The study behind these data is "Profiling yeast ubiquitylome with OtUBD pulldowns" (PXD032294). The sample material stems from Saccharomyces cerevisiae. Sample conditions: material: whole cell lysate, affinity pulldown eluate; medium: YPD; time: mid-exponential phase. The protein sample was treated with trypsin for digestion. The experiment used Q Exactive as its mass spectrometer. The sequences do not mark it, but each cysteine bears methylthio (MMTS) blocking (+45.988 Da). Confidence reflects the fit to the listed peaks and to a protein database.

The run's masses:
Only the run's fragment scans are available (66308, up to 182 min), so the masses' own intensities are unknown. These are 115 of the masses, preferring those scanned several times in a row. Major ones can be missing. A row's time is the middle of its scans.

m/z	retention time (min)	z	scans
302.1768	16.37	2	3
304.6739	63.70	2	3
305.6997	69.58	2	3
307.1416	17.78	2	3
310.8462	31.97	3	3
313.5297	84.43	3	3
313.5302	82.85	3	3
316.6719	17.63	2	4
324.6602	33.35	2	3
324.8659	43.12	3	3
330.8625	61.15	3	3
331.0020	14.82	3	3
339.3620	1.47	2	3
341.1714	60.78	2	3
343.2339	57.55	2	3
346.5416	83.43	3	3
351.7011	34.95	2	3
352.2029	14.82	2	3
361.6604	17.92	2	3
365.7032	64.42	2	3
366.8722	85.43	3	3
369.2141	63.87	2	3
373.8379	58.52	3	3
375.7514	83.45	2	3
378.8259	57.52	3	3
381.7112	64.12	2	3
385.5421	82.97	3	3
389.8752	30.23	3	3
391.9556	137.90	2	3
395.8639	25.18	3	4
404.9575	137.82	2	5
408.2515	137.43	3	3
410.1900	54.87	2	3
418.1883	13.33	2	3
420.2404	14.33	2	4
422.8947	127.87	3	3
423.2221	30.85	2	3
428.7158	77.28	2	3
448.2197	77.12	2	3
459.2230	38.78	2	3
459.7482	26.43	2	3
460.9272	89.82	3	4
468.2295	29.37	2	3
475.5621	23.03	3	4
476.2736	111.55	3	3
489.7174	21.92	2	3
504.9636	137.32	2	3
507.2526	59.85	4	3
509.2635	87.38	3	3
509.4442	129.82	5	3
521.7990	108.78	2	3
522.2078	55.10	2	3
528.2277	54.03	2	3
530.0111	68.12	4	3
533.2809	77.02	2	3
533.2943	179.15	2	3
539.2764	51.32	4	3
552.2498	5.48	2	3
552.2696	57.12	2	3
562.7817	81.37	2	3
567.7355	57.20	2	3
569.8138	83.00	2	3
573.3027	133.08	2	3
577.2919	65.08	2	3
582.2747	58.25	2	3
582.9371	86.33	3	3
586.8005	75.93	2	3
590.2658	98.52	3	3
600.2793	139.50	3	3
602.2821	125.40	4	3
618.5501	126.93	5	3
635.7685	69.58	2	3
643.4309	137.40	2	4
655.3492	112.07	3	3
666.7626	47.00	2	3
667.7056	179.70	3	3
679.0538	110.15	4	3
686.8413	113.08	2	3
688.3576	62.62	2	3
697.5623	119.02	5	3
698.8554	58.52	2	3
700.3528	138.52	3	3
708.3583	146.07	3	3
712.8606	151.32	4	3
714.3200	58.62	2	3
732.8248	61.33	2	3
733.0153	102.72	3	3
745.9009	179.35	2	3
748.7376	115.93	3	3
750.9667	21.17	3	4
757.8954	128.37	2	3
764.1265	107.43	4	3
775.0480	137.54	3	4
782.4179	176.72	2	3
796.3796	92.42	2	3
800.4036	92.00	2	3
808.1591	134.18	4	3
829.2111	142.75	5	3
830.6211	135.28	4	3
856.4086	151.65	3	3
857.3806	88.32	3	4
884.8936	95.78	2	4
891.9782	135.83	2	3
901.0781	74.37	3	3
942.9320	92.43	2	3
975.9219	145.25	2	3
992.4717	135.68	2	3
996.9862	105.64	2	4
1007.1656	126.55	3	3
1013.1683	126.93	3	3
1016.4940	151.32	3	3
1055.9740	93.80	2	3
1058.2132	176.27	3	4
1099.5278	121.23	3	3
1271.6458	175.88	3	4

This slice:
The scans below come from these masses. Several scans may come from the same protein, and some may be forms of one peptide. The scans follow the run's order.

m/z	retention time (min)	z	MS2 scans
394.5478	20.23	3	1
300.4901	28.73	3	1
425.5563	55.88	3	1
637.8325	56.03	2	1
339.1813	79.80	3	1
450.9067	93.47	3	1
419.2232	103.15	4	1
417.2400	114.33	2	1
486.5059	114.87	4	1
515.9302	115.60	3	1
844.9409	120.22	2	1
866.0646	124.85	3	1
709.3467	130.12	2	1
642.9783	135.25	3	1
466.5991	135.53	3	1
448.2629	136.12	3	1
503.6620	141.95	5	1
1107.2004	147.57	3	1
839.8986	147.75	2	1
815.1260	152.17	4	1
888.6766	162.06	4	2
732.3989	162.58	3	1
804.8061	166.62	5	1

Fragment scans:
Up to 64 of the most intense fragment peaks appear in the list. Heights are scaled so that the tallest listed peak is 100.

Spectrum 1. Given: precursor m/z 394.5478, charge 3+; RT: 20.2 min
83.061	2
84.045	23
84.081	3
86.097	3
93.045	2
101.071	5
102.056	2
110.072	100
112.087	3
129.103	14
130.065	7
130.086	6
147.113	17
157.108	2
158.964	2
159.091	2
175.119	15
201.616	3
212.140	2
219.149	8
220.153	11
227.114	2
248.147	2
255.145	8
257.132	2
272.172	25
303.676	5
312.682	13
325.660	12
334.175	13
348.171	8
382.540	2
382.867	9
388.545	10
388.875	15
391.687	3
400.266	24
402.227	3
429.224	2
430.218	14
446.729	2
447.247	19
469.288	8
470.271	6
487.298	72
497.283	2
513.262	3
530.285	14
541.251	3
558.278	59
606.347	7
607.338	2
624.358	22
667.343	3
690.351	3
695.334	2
Peptide: RSWQHSKPR
Confidence: firm
Fragment assignments: {"Q-17 immonium": 84.05, "K-17 immonium": 84.08, "Q immonium": 101.07, "H immonium": 110.07, "R-17 immonium": 112.09, "y1-18": 157.11, "W immonium": 159.09, "y1": 175.12, "b2-17": 227.11, "y2-17": 255.15, "y2": 272.17, "y5-18^2+": 303.68, "y5^2+": 312.68, "b5^2+": 348.17, "precursor-18^3+": 388.55, "precursor-17^3+": 388.88, "b6^2+": 391.69, "y3": 400.27, "a3": 402.23, "b3": 430.22, "b7-18^2+": 446.73, "y4-18": 469.29, "y4-17": 470.27, "y4": 487.30, "y8^2+": 513.26, "a4": 530.29, "b4-17": 541.25, "b4": 558.28, "y5-18": 606.35, "y5-17": 607.34, "y5": 624.36, "a5": 667.34, "b5": 695.33}

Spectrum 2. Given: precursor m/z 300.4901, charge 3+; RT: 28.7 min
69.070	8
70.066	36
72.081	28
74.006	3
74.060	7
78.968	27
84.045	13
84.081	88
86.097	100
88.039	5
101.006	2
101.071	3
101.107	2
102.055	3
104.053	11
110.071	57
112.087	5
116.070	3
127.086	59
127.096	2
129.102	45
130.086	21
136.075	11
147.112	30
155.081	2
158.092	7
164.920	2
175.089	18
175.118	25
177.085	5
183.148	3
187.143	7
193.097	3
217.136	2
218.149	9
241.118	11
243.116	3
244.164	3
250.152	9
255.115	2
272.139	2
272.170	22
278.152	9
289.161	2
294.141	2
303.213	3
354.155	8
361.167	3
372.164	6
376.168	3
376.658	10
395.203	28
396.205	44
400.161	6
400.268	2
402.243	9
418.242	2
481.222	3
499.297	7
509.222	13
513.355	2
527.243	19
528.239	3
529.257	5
Peptide: HYAHIMK
Confidence: fair
Fragment assignments: {"y1^2+": 74.06, "K-17 immonium": 84.08, "L/I immonium": 86.10, "K immonium": 101.11, "M immonium": 104.05, "H immonium": 110.07, "y1-18": 129.10, "y1-17": 130.09, "Y immonium": 136.08, "y1": 147.11, "b4^2+": 255.12, "y2": 278.15, "b3-18": 354.16, "b3": 372.16, "b4": 509.22}

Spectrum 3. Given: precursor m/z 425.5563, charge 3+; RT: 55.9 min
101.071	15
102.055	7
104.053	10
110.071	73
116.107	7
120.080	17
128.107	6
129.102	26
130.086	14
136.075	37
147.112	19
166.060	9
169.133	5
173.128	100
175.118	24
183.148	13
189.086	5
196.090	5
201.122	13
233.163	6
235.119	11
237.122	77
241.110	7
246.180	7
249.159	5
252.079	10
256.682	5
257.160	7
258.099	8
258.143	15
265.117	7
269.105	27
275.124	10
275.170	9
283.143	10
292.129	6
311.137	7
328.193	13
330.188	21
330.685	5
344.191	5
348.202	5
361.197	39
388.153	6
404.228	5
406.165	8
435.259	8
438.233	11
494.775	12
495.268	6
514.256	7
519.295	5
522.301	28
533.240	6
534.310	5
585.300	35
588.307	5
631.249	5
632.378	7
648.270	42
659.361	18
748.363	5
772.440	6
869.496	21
Peptide: MHHPLHSLFR
Confidence: firm
Fragment assignments: {"M immonium": 104.05, "H immonium": 110.07, "F immonium": 120.08, "y1": 175.12, "a2": 241.11, "b2": 269.11, "y5^2+": 330.19, "int(HPL)": 348.20, "b3-18": 388.15, "b3": 406.17, "y8-18^2+": 494.78, "y8-17^2+": 495.27, "y4": 522.30, "y5": 659.36, "y6": 772.44, "y7": 869.50}

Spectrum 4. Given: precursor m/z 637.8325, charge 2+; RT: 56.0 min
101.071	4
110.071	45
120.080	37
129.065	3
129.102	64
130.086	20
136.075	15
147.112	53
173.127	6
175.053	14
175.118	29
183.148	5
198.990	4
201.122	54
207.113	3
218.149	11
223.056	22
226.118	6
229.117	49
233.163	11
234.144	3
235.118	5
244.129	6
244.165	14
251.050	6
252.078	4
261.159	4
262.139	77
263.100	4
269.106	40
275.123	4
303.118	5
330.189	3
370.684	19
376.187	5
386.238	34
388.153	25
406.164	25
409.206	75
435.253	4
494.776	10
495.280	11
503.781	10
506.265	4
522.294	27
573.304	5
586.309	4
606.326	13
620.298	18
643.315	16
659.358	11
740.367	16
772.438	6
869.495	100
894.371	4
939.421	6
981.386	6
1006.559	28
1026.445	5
The same neutral mass as scan 3, in a different charge state and at about the same time. Recurring here: that scan's b2, b3, y1, y4, y5, y5^2+, y6 and y7.
Peptide: MHHPLHSLFR
Confidence: firm
Fragment assignments: {"H immonium": 110.07, "F immonium": 120.08, "y1": 175.12, "b2": 269.11, "y5^2+": 330.19, "b3-18": 388.15, "b3": 406.16, "y7^2+": 435.25, "y8-18^2+": 494.78, "y8-18^2+ isotope": 495.28, "y8^2+": 503.78, "y4": 522.29, "y5": 659.36, "y6": 772.44, "y7": 869.50, "y8": 1006.56}

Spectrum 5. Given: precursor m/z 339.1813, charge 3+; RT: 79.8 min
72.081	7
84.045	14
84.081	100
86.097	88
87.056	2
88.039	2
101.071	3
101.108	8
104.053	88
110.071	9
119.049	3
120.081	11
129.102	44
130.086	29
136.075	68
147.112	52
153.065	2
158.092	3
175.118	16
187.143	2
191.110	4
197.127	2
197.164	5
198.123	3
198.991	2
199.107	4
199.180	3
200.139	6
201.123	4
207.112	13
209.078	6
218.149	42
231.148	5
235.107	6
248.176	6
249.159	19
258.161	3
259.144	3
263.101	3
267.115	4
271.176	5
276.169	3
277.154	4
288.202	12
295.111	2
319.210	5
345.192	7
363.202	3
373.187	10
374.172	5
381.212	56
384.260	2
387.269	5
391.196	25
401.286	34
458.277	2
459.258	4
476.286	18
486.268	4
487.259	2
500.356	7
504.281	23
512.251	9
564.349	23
Peptide: KFDLMYAK
Confidence: firm
Fragment assignments: {"K-17 immonium": 84.08, "L/I immonium": 86.10, "D immonium": 88.04, "a1": 101.11, "M immonium": 104.05, "F immonium": 120.08, "y1-18": 129.10, "y1-17": 130.09, "Y immonium": 136.08, "y1": 147.11, "y3^2+": 191.11, "y2-18": 200.14, "y2-17": 201.12, "int(YA-28)": 207.11, "y2": 218.15, "int(YA)": 235.11, "a2": 248.18, "b2-18": 258.16, "b2-17": 259.14, "int(FD)": 263.10, "int(MY-28)": 267.12, "b2": 276.17, "int(MY)": 295.11, "a3": 363.20, "b3-18": 373.19, "b3-17": 374.17, "y3": 381.21, "b3": 391.20, "a4": 476.29, "b4-18": 486.27, "b4-17": 487.26, "b4": 504.28, "y4": 512.25}

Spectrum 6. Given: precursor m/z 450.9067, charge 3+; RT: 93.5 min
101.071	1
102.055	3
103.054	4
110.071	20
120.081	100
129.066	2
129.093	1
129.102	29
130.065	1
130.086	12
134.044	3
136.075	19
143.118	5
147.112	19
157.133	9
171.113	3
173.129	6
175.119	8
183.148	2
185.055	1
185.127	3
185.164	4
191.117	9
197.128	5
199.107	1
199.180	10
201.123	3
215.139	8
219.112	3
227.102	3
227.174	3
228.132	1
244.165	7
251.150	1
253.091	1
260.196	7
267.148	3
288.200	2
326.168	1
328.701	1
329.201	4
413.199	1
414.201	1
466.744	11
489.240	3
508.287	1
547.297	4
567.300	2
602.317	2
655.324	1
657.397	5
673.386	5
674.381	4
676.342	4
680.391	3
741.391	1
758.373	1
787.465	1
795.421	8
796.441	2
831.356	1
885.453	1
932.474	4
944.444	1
Peptide: FASIHDSGYLLK
Confidence: firm
Fragment assignments: {"H immonium": 110.07, "F immonium": 120.08, "y1-18": 129.10, "y1-17": 130.09, "Y immonium": 136.08, "y1": 147.11, "int(SI-28)": 173.13, "a2": 191.12, "int(LL-28)": 199.18, "int(SI)": 201.12, "b2": 219.11, "int(LL)": 227.17, "int(IH)": 251.15, "int(HD)": 253.09, "y2": 260.20, "y8^2+": 466.74, "y11^2+": 602.32, "y6": 680.39, "y7": 795.42, "y8": 932.47}

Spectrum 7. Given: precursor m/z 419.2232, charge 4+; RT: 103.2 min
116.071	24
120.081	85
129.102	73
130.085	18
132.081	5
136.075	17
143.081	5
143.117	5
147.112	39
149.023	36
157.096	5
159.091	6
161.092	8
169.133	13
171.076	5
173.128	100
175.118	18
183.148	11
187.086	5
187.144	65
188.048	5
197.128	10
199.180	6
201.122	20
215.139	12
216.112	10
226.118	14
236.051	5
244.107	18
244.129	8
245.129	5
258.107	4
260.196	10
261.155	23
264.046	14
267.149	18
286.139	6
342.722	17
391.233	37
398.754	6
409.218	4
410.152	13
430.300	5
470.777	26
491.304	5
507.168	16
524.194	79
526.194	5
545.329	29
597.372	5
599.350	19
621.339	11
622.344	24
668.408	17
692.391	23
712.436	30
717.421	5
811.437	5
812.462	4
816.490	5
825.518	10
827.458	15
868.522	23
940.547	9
Peptide: KKNDLILDPINCNK
Confidence: firm
Fragment assignments: {"b2^2+": 129.10, "y1-17": 130.09, "y1": 147.11, "y2-17": 244.13, "y2": 261.16, "y3": 410.15, "b8^2+": 470.78, "y4-17": 507.17, "y4": 524.19, "b5": 599.35, "b6": 712.44, "b7": 825.52, "b8": 940.55}

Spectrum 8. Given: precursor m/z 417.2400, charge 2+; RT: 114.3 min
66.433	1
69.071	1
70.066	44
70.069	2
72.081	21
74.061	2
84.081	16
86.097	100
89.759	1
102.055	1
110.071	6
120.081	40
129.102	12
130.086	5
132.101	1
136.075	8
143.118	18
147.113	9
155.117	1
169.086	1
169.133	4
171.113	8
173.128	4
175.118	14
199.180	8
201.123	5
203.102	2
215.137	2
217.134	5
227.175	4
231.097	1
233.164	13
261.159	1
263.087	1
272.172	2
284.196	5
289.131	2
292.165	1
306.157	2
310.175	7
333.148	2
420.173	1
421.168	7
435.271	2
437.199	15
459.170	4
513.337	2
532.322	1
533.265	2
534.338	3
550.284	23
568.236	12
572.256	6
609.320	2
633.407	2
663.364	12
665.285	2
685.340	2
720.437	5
Peptide: GLILMMR
Confidence: firm
Fragment assignments: {"L/I immonium": 86.10, "a2": 143.12, "b2": 171.11, "y1": 175.12, "int(LI-28)": 199.18, "int(LI)": 227.18, "int(MM)": 263.09, "b3": 284.20, "y2-17": 289.13, "y2": 306.16, "y3-17": 420.17, "y3": 437.20, "y4-17": 533.27, "y4": 550.28, "y5": 663.36}

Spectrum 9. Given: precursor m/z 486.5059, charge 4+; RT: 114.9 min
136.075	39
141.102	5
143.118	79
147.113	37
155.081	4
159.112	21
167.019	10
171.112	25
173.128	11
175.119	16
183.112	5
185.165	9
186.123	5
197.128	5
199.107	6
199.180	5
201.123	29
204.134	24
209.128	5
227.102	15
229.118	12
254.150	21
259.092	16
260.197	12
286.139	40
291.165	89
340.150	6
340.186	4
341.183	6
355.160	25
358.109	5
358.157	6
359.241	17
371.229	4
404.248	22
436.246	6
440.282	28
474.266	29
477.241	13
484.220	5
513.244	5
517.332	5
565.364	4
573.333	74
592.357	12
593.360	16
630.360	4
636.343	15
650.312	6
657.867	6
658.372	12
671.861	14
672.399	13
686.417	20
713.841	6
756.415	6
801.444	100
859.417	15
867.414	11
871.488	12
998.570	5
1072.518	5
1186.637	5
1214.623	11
Peptide: NGPYKDLFHPEQLISGK
Confidence: good
Fragment assignments: {"Y immonium": 136.08, "y1": 147.11, "y2-18": 186.12, "y2": 204.13, "y3": 291.17, "int(PEQ)": 355.16, "int(LISG)": 371.23, "y4": 404.25, "y8^2+": 436.25, "int(DLFH)": 513.24, "y5": 517.33, "b12^2+": 713.84, "y13^2+": 756.42, "y8": 871.49, "b9": 1072.52}
Probable co-eluting peptide: GIDIVDLAR, 2+, precursor 486.28. Ions: b2 171.11, y1 175.12, b3 286.14, y3 359.24, y4 474.27, y5 573.33, y6 686.42, y7 801.44

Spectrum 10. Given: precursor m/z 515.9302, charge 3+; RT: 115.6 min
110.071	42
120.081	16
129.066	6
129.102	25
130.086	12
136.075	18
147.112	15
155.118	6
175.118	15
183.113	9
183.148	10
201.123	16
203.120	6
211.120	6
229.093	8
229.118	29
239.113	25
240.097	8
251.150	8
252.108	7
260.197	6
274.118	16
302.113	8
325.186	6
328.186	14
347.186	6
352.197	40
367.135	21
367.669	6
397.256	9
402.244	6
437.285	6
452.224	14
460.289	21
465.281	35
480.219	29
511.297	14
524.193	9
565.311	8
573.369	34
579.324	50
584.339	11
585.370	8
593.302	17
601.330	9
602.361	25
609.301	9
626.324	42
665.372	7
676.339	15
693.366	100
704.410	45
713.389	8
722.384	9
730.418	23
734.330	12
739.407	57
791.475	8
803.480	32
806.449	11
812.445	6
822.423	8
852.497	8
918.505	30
Against scan 7, the neutral mass is about 128.09 Da lighter. Recurring here: that scan's y1 and y4. Moved by the same mass: scan 7's b6 to 584.34 (b5 here), b8 to 812.45 (b7 here).
Peptide: KNDLILDPINCNK
Confidence: good
Fragment assignments: {"y1-18": 129.10, "y1-17": 130.09, "y1": 147.11, "y6^2+": 367.67, "y4": 524.19, "b5": 584.34, "y6": 734.33, "b7": 812.45}

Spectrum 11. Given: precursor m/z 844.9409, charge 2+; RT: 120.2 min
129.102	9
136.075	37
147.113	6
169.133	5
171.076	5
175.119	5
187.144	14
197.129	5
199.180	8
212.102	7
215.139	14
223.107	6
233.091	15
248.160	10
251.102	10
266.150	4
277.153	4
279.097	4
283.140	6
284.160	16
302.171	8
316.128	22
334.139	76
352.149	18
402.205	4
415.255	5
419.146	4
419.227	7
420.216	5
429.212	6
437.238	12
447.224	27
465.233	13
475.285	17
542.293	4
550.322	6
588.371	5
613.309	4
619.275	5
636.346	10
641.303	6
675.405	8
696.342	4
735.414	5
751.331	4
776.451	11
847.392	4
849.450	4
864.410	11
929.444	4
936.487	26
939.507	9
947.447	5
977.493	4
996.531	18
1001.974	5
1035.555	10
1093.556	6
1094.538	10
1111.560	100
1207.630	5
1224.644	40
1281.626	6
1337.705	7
Peptide: unassigned

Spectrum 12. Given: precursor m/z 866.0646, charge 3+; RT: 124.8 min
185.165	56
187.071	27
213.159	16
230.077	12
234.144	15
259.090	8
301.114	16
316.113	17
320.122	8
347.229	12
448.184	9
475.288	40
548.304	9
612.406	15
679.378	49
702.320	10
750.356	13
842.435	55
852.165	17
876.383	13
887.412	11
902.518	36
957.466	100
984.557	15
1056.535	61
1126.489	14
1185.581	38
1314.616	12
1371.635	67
Peptide: WNKDSASSYSVGEEVDYGFGAISK
Confidence: firm
Fragment assignments: {"int(GE)": 187.07, "y2": 234.14, "int(EE)": 259.09, "int(GEE)": 316.11, "y3": 347.23, "y5": 475.29, "y7": 679.38, "b6": 702.32, "y8": 842.44, "b8": 876.38, "y9": 957.47, "y10": 1056.54, "b10": 1126.49, "y11": 1185.58, "y12": 1314.62, "y13": 1371.64}

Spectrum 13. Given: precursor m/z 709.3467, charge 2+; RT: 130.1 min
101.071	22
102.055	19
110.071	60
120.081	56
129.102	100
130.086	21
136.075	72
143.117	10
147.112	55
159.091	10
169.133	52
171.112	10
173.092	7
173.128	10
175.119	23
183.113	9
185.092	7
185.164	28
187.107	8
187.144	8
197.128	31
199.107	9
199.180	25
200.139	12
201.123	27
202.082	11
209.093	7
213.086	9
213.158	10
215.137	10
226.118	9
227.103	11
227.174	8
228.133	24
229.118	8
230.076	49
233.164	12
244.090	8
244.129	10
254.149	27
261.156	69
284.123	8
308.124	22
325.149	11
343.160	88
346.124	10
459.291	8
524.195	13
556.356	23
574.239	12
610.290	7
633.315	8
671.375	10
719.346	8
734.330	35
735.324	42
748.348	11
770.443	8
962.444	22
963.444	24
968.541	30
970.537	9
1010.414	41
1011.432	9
Relative to scan 10, the neutral mass is about 128.09 Da lighter. Recurring here: scan 10's y1, y4 and y6.
Peptide: NDLILDPINCNK
Confidence: firm
Fragment assignments: {"y1-18": 129.10, "y1-17": 130.09, "y1": 147.11, "a2": 202.08, "b2": 230.08, "y2-17": 244.13, "y2": 261.16, "b3-18": 325.15, "b3": 343.16, "y4": 524.20, "y6": 734.33, "y8": 962.44, "y8 isotope": 963.44}

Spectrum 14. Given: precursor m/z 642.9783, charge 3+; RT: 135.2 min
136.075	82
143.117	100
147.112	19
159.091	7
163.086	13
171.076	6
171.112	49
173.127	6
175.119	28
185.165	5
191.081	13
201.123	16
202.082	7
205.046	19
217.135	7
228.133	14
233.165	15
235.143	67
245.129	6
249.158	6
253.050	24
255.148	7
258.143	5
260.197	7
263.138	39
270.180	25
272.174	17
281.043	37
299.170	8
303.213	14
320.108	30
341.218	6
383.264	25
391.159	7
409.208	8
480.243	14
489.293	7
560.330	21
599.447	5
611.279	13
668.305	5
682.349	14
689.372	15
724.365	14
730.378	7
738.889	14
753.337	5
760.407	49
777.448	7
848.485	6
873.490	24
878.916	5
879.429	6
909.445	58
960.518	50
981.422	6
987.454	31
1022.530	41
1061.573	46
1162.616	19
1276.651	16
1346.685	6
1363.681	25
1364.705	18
Peptide: AVCMLSNTTSIAEAWKR
Confidence: firm
Fragment assignments: {"a2": 143.12, "W immonium": 159.09, "b2": 171.11, "int(LS-28)": 173.13, "y1": 175.12, "int(LS)": 201.12, "int(SN)": 202.08, "int(ML-28)": 217.14, "int(ML)": 245.13, "int(CM-28)": 253.05, "int(CM)": 281.04, "y2": 303.21, "b3": 320.11, "y3": 489.29, "y4": 560.33, "y12^2+": 682.35, "y5": 689.37, "y13-17^2+": 730.38, "y13^2+": 738.89, "y6": 760.41, "y7": 873.49, "y15^2+": 878.92, "y8": 960.52, "y9": 1061.57, "y10": 1162.62, "y11": 1276.65, "y12-17": 1346.69, "y12": 1363.68}

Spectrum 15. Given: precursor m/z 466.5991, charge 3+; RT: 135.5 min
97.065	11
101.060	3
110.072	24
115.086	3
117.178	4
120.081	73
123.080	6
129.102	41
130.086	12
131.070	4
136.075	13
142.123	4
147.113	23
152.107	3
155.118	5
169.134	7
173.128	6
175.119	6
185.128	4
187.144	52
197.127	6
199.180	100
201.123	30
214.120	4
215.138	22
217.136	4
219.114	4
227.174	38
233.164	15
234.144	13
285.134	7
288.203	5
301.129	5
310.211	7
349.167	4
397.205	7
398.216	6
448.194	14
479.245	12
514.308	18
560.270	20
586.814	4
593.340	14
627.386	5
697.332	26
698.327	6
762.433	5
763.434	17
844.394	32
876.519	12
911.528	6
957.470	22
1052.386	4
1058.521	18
Peptide: ILLTIFHYYSK
Confidence: firm
Fragment assignments: {"H immonium": 110.07, "F immonium": 120.08, "y1-18": 129.10, "y1-17": 130.09, "Y immonium": 136.08, "y1": 147.11, "int(LT-28)": 187.14, "int(LT-18)": 197.13, "a2": 199.18, "int(LT)": 215.14, "b2": 227.17, "y2": 234.14, "int(FH)": 285.13, "int(HY)": 301.13, "y5^2+": 349.17, "y3": 397.21, "int(IFH)": 398.22, "int(FHY)": 448.19, "y7^2+": 479.25, "y4": 560.27, "y5": 697.33, "y6": 844.39, "y7": 957.47, "y8": 1058.52}

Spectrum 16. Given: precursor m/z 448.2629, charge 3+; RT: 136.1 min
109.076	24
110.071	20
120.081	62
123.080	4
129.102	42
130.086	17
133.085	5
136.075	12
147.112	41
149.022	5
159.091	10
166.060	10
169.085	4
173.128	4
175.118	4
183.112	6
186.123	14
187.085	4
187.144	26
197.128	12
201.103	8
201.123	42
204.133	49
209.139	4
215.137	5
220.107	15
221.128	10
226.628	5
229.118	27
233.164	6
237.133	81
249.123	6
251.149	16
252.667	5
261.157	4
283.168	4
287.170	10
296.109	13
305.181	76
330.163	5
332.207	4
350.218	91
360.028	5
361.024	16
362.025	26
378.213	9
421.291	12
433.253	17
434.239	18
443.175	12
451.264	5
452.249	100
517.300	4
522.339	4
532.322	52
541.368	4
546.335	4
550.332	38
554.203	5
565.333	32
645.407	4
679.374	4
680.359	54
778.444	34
Peptide: VHLVTLDIFTGK
Confidence: firm
Fragment assignments: {"H immonium": 110.07, "F immonium": 120.08, "y1-18": 129.10, "y1-17": 130.09, "y1": 147.11, "int(VT-28)": 173.13, "int(VT-18)": 183.11, "y2-18": 186.12, "int(TL-28)": 187.14, "int(TL-18)": 197.13, "int(VT)": 201.12, "y2": 204.13, "a2": 209.14, "int(TL)": 215.14, "int(FT-28)": 221.13, "y4^2+": 226.63, "int(LD)": 229.12, "int(IF-28)": 233.16, "b2": 237.13, "int(FT)": 249.12, "int(HL)": 251.15, "int(IF)": 261.16, "y5^2+": 283.17, "y3-18": 287.17, "y3": 305.18, "int(TLD)": 330.16, "b3": 350.22, "y4-18": 434.24, "int(HLVT)": 451.26, "y4": 452.25, "a5": 522.34, "b5-18": 532.32, "b5": 550.33, "y5": 565.33, "b6-18": 645.41, "y6": 680.36, "b7": 778.44}

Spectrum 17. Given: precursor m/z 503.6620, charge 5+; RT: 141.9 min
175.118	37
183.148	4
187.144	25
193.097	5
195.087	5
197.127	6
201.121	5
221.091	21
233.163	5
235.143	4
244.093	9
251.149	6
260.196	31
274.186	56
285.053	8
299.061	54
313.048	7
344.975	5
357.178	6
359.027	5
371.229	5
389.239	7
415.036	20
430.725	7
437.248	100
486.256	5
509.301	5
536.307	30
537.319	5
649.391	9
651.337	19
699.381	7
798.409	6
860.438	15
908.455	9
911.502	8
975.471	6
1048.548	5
Peptide: YGNEEALVKDPIHHLFDVYVR
Confidence: good
Fragment assignments: {"y1": 175.12, "a2": 193.10, "b2": 221.09, "int(NE)": 244.09, "int(IH)": 251.15, "y2": 274.19, "y3": 437.25, "y5": 651.34, "y6": 798.41, "y7": 911.50, "y8": 1048.55}

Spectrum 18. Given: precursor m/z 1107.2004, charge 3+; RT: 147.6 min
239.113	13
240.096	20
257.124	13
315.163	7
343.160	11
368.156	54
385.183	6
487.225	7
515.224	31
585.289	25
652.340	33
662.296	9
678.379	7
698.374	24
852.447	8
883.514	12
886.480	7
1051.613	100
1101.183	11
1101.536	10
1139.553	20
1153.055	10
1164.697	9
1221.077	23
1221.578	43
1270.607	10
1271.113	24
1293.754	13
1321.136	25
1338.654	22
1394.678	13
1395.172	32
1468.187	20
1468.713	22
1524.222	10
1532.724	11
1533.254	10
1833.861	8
Peptide: QQQFFTVYSENEDSERQPILLDVYSQR
Confidence: good
Fragment assignments: {"b2-18": 239.11, "b2-17": 240.10, "b2": 257.12, "b3-17": 368.16, "b3": 385.18, "b4-17": 515.22, "y5": 652.34, "b5-17": 662.30, "y14^2+": 852.45, "precursor-18^3+": 1101.18, "precursor-17^3+": 1101.54, "y19^2+": 1139.55, "y20^2+": 1221.08, "y20^2+ isotope": 1221.58, "y21^2+": 1270.61, "y21^2+ isotope": 1271.11, "y22^2+": 1321.14, "y23^2+": 1394.68, "y23^2+ isotope": 1395.17, "y24^2+": 1468.19}

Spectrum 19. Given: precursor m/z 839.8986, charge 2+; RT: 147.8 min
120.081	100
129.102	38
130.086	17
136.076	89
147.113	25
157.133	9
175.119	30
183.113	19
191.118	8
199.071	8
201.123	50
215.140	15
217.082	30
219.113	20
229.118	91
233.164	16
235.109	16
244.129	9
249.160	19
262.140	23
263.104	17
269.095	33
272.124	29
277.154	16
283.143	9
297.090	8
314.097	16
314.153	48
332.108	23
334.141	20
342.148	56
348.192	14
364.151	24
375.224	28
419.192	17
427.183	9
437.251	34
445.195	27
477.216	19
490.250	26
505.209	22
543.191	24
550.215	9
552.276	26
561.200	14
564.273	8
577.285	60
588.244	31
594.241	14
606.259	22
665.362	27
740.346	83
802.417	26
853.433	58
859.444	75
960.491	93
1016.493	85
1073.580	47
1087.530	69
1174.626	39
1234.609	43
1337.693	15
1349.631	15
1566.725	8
Peptide: LDTDFAYLYSDLDK
Confidence: firm
Fragment assignments: {"F immonium": 120.08, "y1-18": 129.10, "y1-17": 130.09, "Y immonium": 136.08, "y1": 147.11, "int(FA-28)": 191.12, "int(DT-18)": 199.07, "a2": 201.12, "int(DT)": 217.08, "int(FA)": 219.11, "b2": 229.12, "int(AY)": 235.11, "y2-18": 244.13, "int(YL-28)": 249.16, "y2": 262.14, "int(DF)": 263.10, "int(YL)": 277.15, "int(DTD-18)": 314.10, "int(DTD)": 332.11, "int(DFA)": 334.14, "int(AYL)": 348.19, "int(TDF)": 364.15, "y3": 375.22, "b4-18": 427.18, "b4": 445.20, "y4": 490.25, "y5": 577.29, "y6": 740.35, "y7": 853.43, "y8": 1016.49, "y9": 1087.53, "y10": 1234.61, "y11": 1349.63}

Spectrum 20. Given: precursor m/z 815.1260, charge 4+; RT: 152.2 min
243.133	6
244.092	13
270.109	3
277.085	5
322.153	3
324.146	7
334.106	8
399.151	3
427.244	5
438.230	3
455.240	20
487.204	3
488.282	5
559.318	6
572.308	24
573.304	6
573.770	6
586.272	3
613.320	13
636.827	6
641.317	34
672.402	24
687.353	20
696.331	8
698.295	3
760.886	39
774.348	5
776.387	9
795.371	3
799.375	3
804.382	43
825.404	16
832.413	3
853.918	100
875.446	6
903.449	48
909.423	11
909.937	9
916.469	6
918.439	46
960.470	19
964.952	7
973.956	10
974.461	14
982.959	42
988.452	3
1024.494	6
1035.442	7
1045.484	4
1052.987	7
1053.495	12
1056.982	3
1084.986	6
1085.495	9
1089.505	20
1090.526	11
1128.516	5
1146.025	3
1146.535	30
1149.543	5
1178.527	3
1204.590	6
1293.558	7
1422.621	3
Peptide: AFVHWYVGEGM(ox)EEGEFTEAREDLAALER
Confidence: firm
Fragment assignments: {"int(LE)": 243.13, "int(GEG)": 244.09, "int(M(ox)E)": 277.09, "int(HW)": 324.15, "int(EGM(ox))": 334.11, "a4": 427.24, "b4": 455.24, "int(HWY)": 487.20, "y4": 488.28, "y5": 559.32, "y10^2+": 572.31, "b10^2+": 573.77, "int(VHWY)": 586.27, "a5": 613.32, "y11^2+": 636.83, "b5": 641.32, "y6": 672.40, "y12^2+": 687.35, "y13^2+": 760.89, "a6": 776.39, "b6": 804.38, "y14^2+": 825.40, "y15^2+": 853.92, "b7": 903.45, "y8": 916.47, "y16^2+": 918.44, "b8": 960.47, "y17-18^2+": 973.96, "y17-18^2+ isotope": 974.46, "y17^2+": 982.96, "y19-64^2+": 1052.99, "y19-64^2+ isotope": 1053.50, "y19^2+": 1084.99, "y19^2+ isotope": 1085.50, "b9": 1089.51, "b10-18": 1128.52, "b10": 1146.54, "b11": 1293.56, "b12": 1422.62}

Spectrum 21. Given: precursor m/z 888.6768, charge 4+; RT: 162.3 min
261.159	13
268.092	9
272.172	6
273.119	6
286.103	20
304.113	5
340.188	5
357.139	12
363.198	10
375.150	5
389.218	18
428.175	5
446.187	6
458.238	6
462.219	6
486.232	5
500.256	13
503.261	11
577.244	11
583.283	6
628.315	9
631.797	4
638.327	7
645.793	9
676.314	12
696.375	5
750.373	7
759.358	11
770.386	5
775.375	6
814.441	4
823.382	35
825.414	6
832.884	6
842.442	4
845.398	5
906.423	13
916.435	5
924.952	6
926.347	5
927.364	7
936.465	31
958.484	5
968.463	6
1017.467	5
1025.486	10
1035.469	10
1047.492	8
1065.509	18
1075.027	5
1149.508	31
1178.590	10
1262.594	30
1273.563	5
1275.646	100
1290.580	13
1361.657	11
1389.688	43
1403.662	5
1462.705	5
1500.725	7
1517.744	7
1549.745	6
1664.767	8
Peptide: DSTAATSGDKLNELVNSALDSTVINEFMQHSTR
Confidence: firm
Fragment assignments: {"int(NSA)": 273.12, "b3-18": 286.10, "b3": 304.11, "b4-18": 357.14, "y3": 363.20, "b4": 375.15, "b5-18": 428.18, "b5": 446.19, "y4": 500.26, "y5": 628.32, "y10^2+": 631.80, "b13^2+": 645.79, "y6": 759.36, "y13^2+": 775.38, "y14^2+": 832.88, "y7": 906.42, "y16-17^2+": 916.44, "y16^2+": 924.95, "y17^2+": 968.46, "y18^2+": 1025.49, "y8": 1035.47, "b11": 1047.49, "y19^2+": 1075.03, "y9": 1149.51, "y10": 1262.59, "b13-17": 1273.56, "b13": 1290.58, "y11": 1361.66, "b14": 1403.66, "y12": 1462.71, "y13": 1549.75, "y14": 1664.77}

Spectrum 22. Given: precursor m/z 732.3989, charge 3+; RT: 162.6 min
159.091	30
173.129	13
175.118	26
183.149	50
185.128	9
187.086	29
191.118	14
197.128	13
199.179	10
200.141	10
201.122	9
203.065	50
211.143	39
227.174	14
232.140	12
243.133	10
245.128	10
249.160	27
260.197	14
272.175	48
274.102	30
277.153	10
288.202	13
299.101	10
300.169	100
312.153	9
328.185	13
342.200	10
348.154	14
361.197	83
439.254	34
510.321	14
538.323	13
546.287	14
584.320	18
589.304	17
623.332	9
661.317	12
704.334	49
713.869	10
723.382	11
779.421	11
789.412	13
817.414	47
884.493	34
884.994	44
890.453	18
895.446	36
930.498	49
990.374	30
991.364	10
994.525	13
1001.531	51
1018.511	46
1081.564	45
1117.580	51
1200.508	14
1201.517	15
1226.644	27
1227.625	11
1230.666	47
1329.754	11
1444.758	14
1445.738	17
Peptide: YIGHLPIGTEIALLDLDWR
Confidence: firm
Fragment assignments: {"W immonium": 159.09, "y1": 175.12, "a2": 249.16, "b2": 277.15, "int(LLD)": 342.20, "y2": 361.20, "b5": 584.32, "y4": 589.30, "y5": 704.33, "y6": 817.41, "y7": 930.50, "y8": 1001.53, "b10": 1081.56, "y10-17": 1226.64}

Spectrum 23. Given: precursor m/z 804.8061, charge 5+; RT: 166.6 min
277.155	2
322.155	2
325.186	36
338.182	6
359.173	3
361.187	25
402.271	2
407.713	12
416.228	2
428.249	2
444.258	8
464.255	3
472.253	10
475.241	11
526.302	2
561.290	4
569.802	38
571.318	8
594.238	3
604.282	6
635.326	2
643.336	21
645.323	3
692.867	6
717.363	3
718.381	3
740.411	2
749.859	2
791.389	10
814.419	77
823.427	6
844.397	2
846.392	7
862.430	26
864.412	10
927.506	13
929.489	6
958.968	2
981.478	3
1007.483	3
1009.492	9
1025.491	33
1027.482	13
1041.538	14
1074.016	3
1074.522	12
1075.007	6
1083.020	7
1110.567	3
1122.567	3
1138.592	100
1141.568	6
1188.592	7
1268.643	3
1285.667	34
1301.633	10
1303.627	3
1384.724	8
Peptide: AKLDTDFAYLYSDLDKGFTPINFVFPNLPLEHYR
Confidence: good
Fragment assignments: {"int(YL)": 277.16, "int(PIN)": 325.19, "y2": 338.18, "int(FPN)": 359.17, "int(NFV)": 361.19, "y6^2+": 407.71, "b4": 428.25, "y7^2+": 464.26, "int(PINF)": 472.25, "y3": 475.24, "int(PINFV)": 571.32, "y4": 604.28, "y10^2+": 643.34, "y11^2+": 692.87, "y5": 717.36, "b7": 791.39, "y6": 814.42, "y13^2+": 823.43, "b8": 862.43, "y7": 927.51, "b17^2+": 958.97, "b9-18": 1007.48, "b9": 1025.49, "y8": 1041.54, "b19-18^2+": 1074.02, "b19-17^2+": 1074.52, "b19^2+": 1083.02, "b10": 1138.59, "y10-17": 1268.64, "y10": 1285.67, "b11": 1301.63, "y11": 1384.72}

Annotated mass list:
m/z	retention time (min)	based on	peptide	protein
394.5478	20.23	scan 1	RSWQHSKPR	GCD1
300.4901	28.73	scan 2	HYAHIMK (uncertain)	MAG2, if the peptide is right
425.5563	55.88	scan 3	MHHPLHSLFR	ERG11
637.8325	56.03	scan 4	MHHPLHSLFR	ERG11
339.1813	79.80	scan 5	KFDLMYAK	TUB1 (or a close relative)
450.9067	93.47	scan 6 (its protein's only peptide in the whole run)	FASIHDSGYLLK	RTC1 (rests on one peptide)
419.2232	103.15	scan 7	KKNDLILDPINCNK	GCD1
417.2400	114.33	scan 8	GLILMMR	CTR86
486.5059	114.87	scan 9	NGPYKDLFHPEQLISGK	TUB1
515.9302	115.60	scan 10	KNDLILDPINCNK	GCD1
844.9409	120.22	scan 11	unlabelled	-
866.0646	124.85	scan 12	WNKDSASSYSVGEEVDYGFGAISK	ERG11
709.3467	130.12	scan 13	NDLILDPINCNK	GCD1
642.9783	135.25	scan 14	AVCMLSNTTSIAEAWKR	TUB1
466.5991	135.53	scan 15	ILLTIFHYYSK	MAG2
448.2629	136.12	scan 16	VHLVTLDIFTGK	ANB1
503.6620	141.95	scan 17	YGNEEALVKDPIHHLFDVYVR	YDR341C
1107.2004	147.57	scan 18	QQQFFTVYSENEDSERQPILLDVYSQR	GCD1
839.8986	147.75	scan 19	LDTDFAYLYSDLDK	ERG11
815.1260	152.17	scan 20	AFVHWYVGEGM(ox)EEGEFTEAREDLAALER	TUB1 (or a close relative)
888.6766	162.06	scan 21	DSTAATSGDKLNELVNSALDSTVINEFMQHSTR	GCD1
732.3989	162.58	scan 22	YIGHLPIGTEIALLDLDWR	MAG2
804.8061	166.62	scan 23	AKLDTDFAYLYSDLDKGFTPINFVFPNLPLEHYR	ERG11

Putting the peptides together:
- Scans 1, 7, 10, 13, 18 and 21: 6 peptides of Translation initiation factor eIF2B subunit gamma (GCD1, P09032). These scans cover residues 31-63, 219-245, 345-358 and 370-378 of its 578 residues.
- Scans 3, 4, 12, 19 and 23: 4 peptides of Lanosterol 14-alpha demethylase CYP51 (ERG11, P10614). These scans cover residues 219-252, 376-385 and 431-454 of its 530 residues.
- Scans 5, 9, 14 and 20: 4 peptides of Tubulin alpha-1 chain (TUB1, P09733). These scans cover residues 81-97, 375-391, 395-402 and 404-431 of its 447 residues. 2 of the peptides could also come from a close relative.
- Scans 15 and 22: 2 peptides of E3 ubiquitin-protein ligase MAG2 (MAG2, Q06436). These scans cover residues 435-445 and 473-491 of its 670 residues. Scan 2 may belong here too.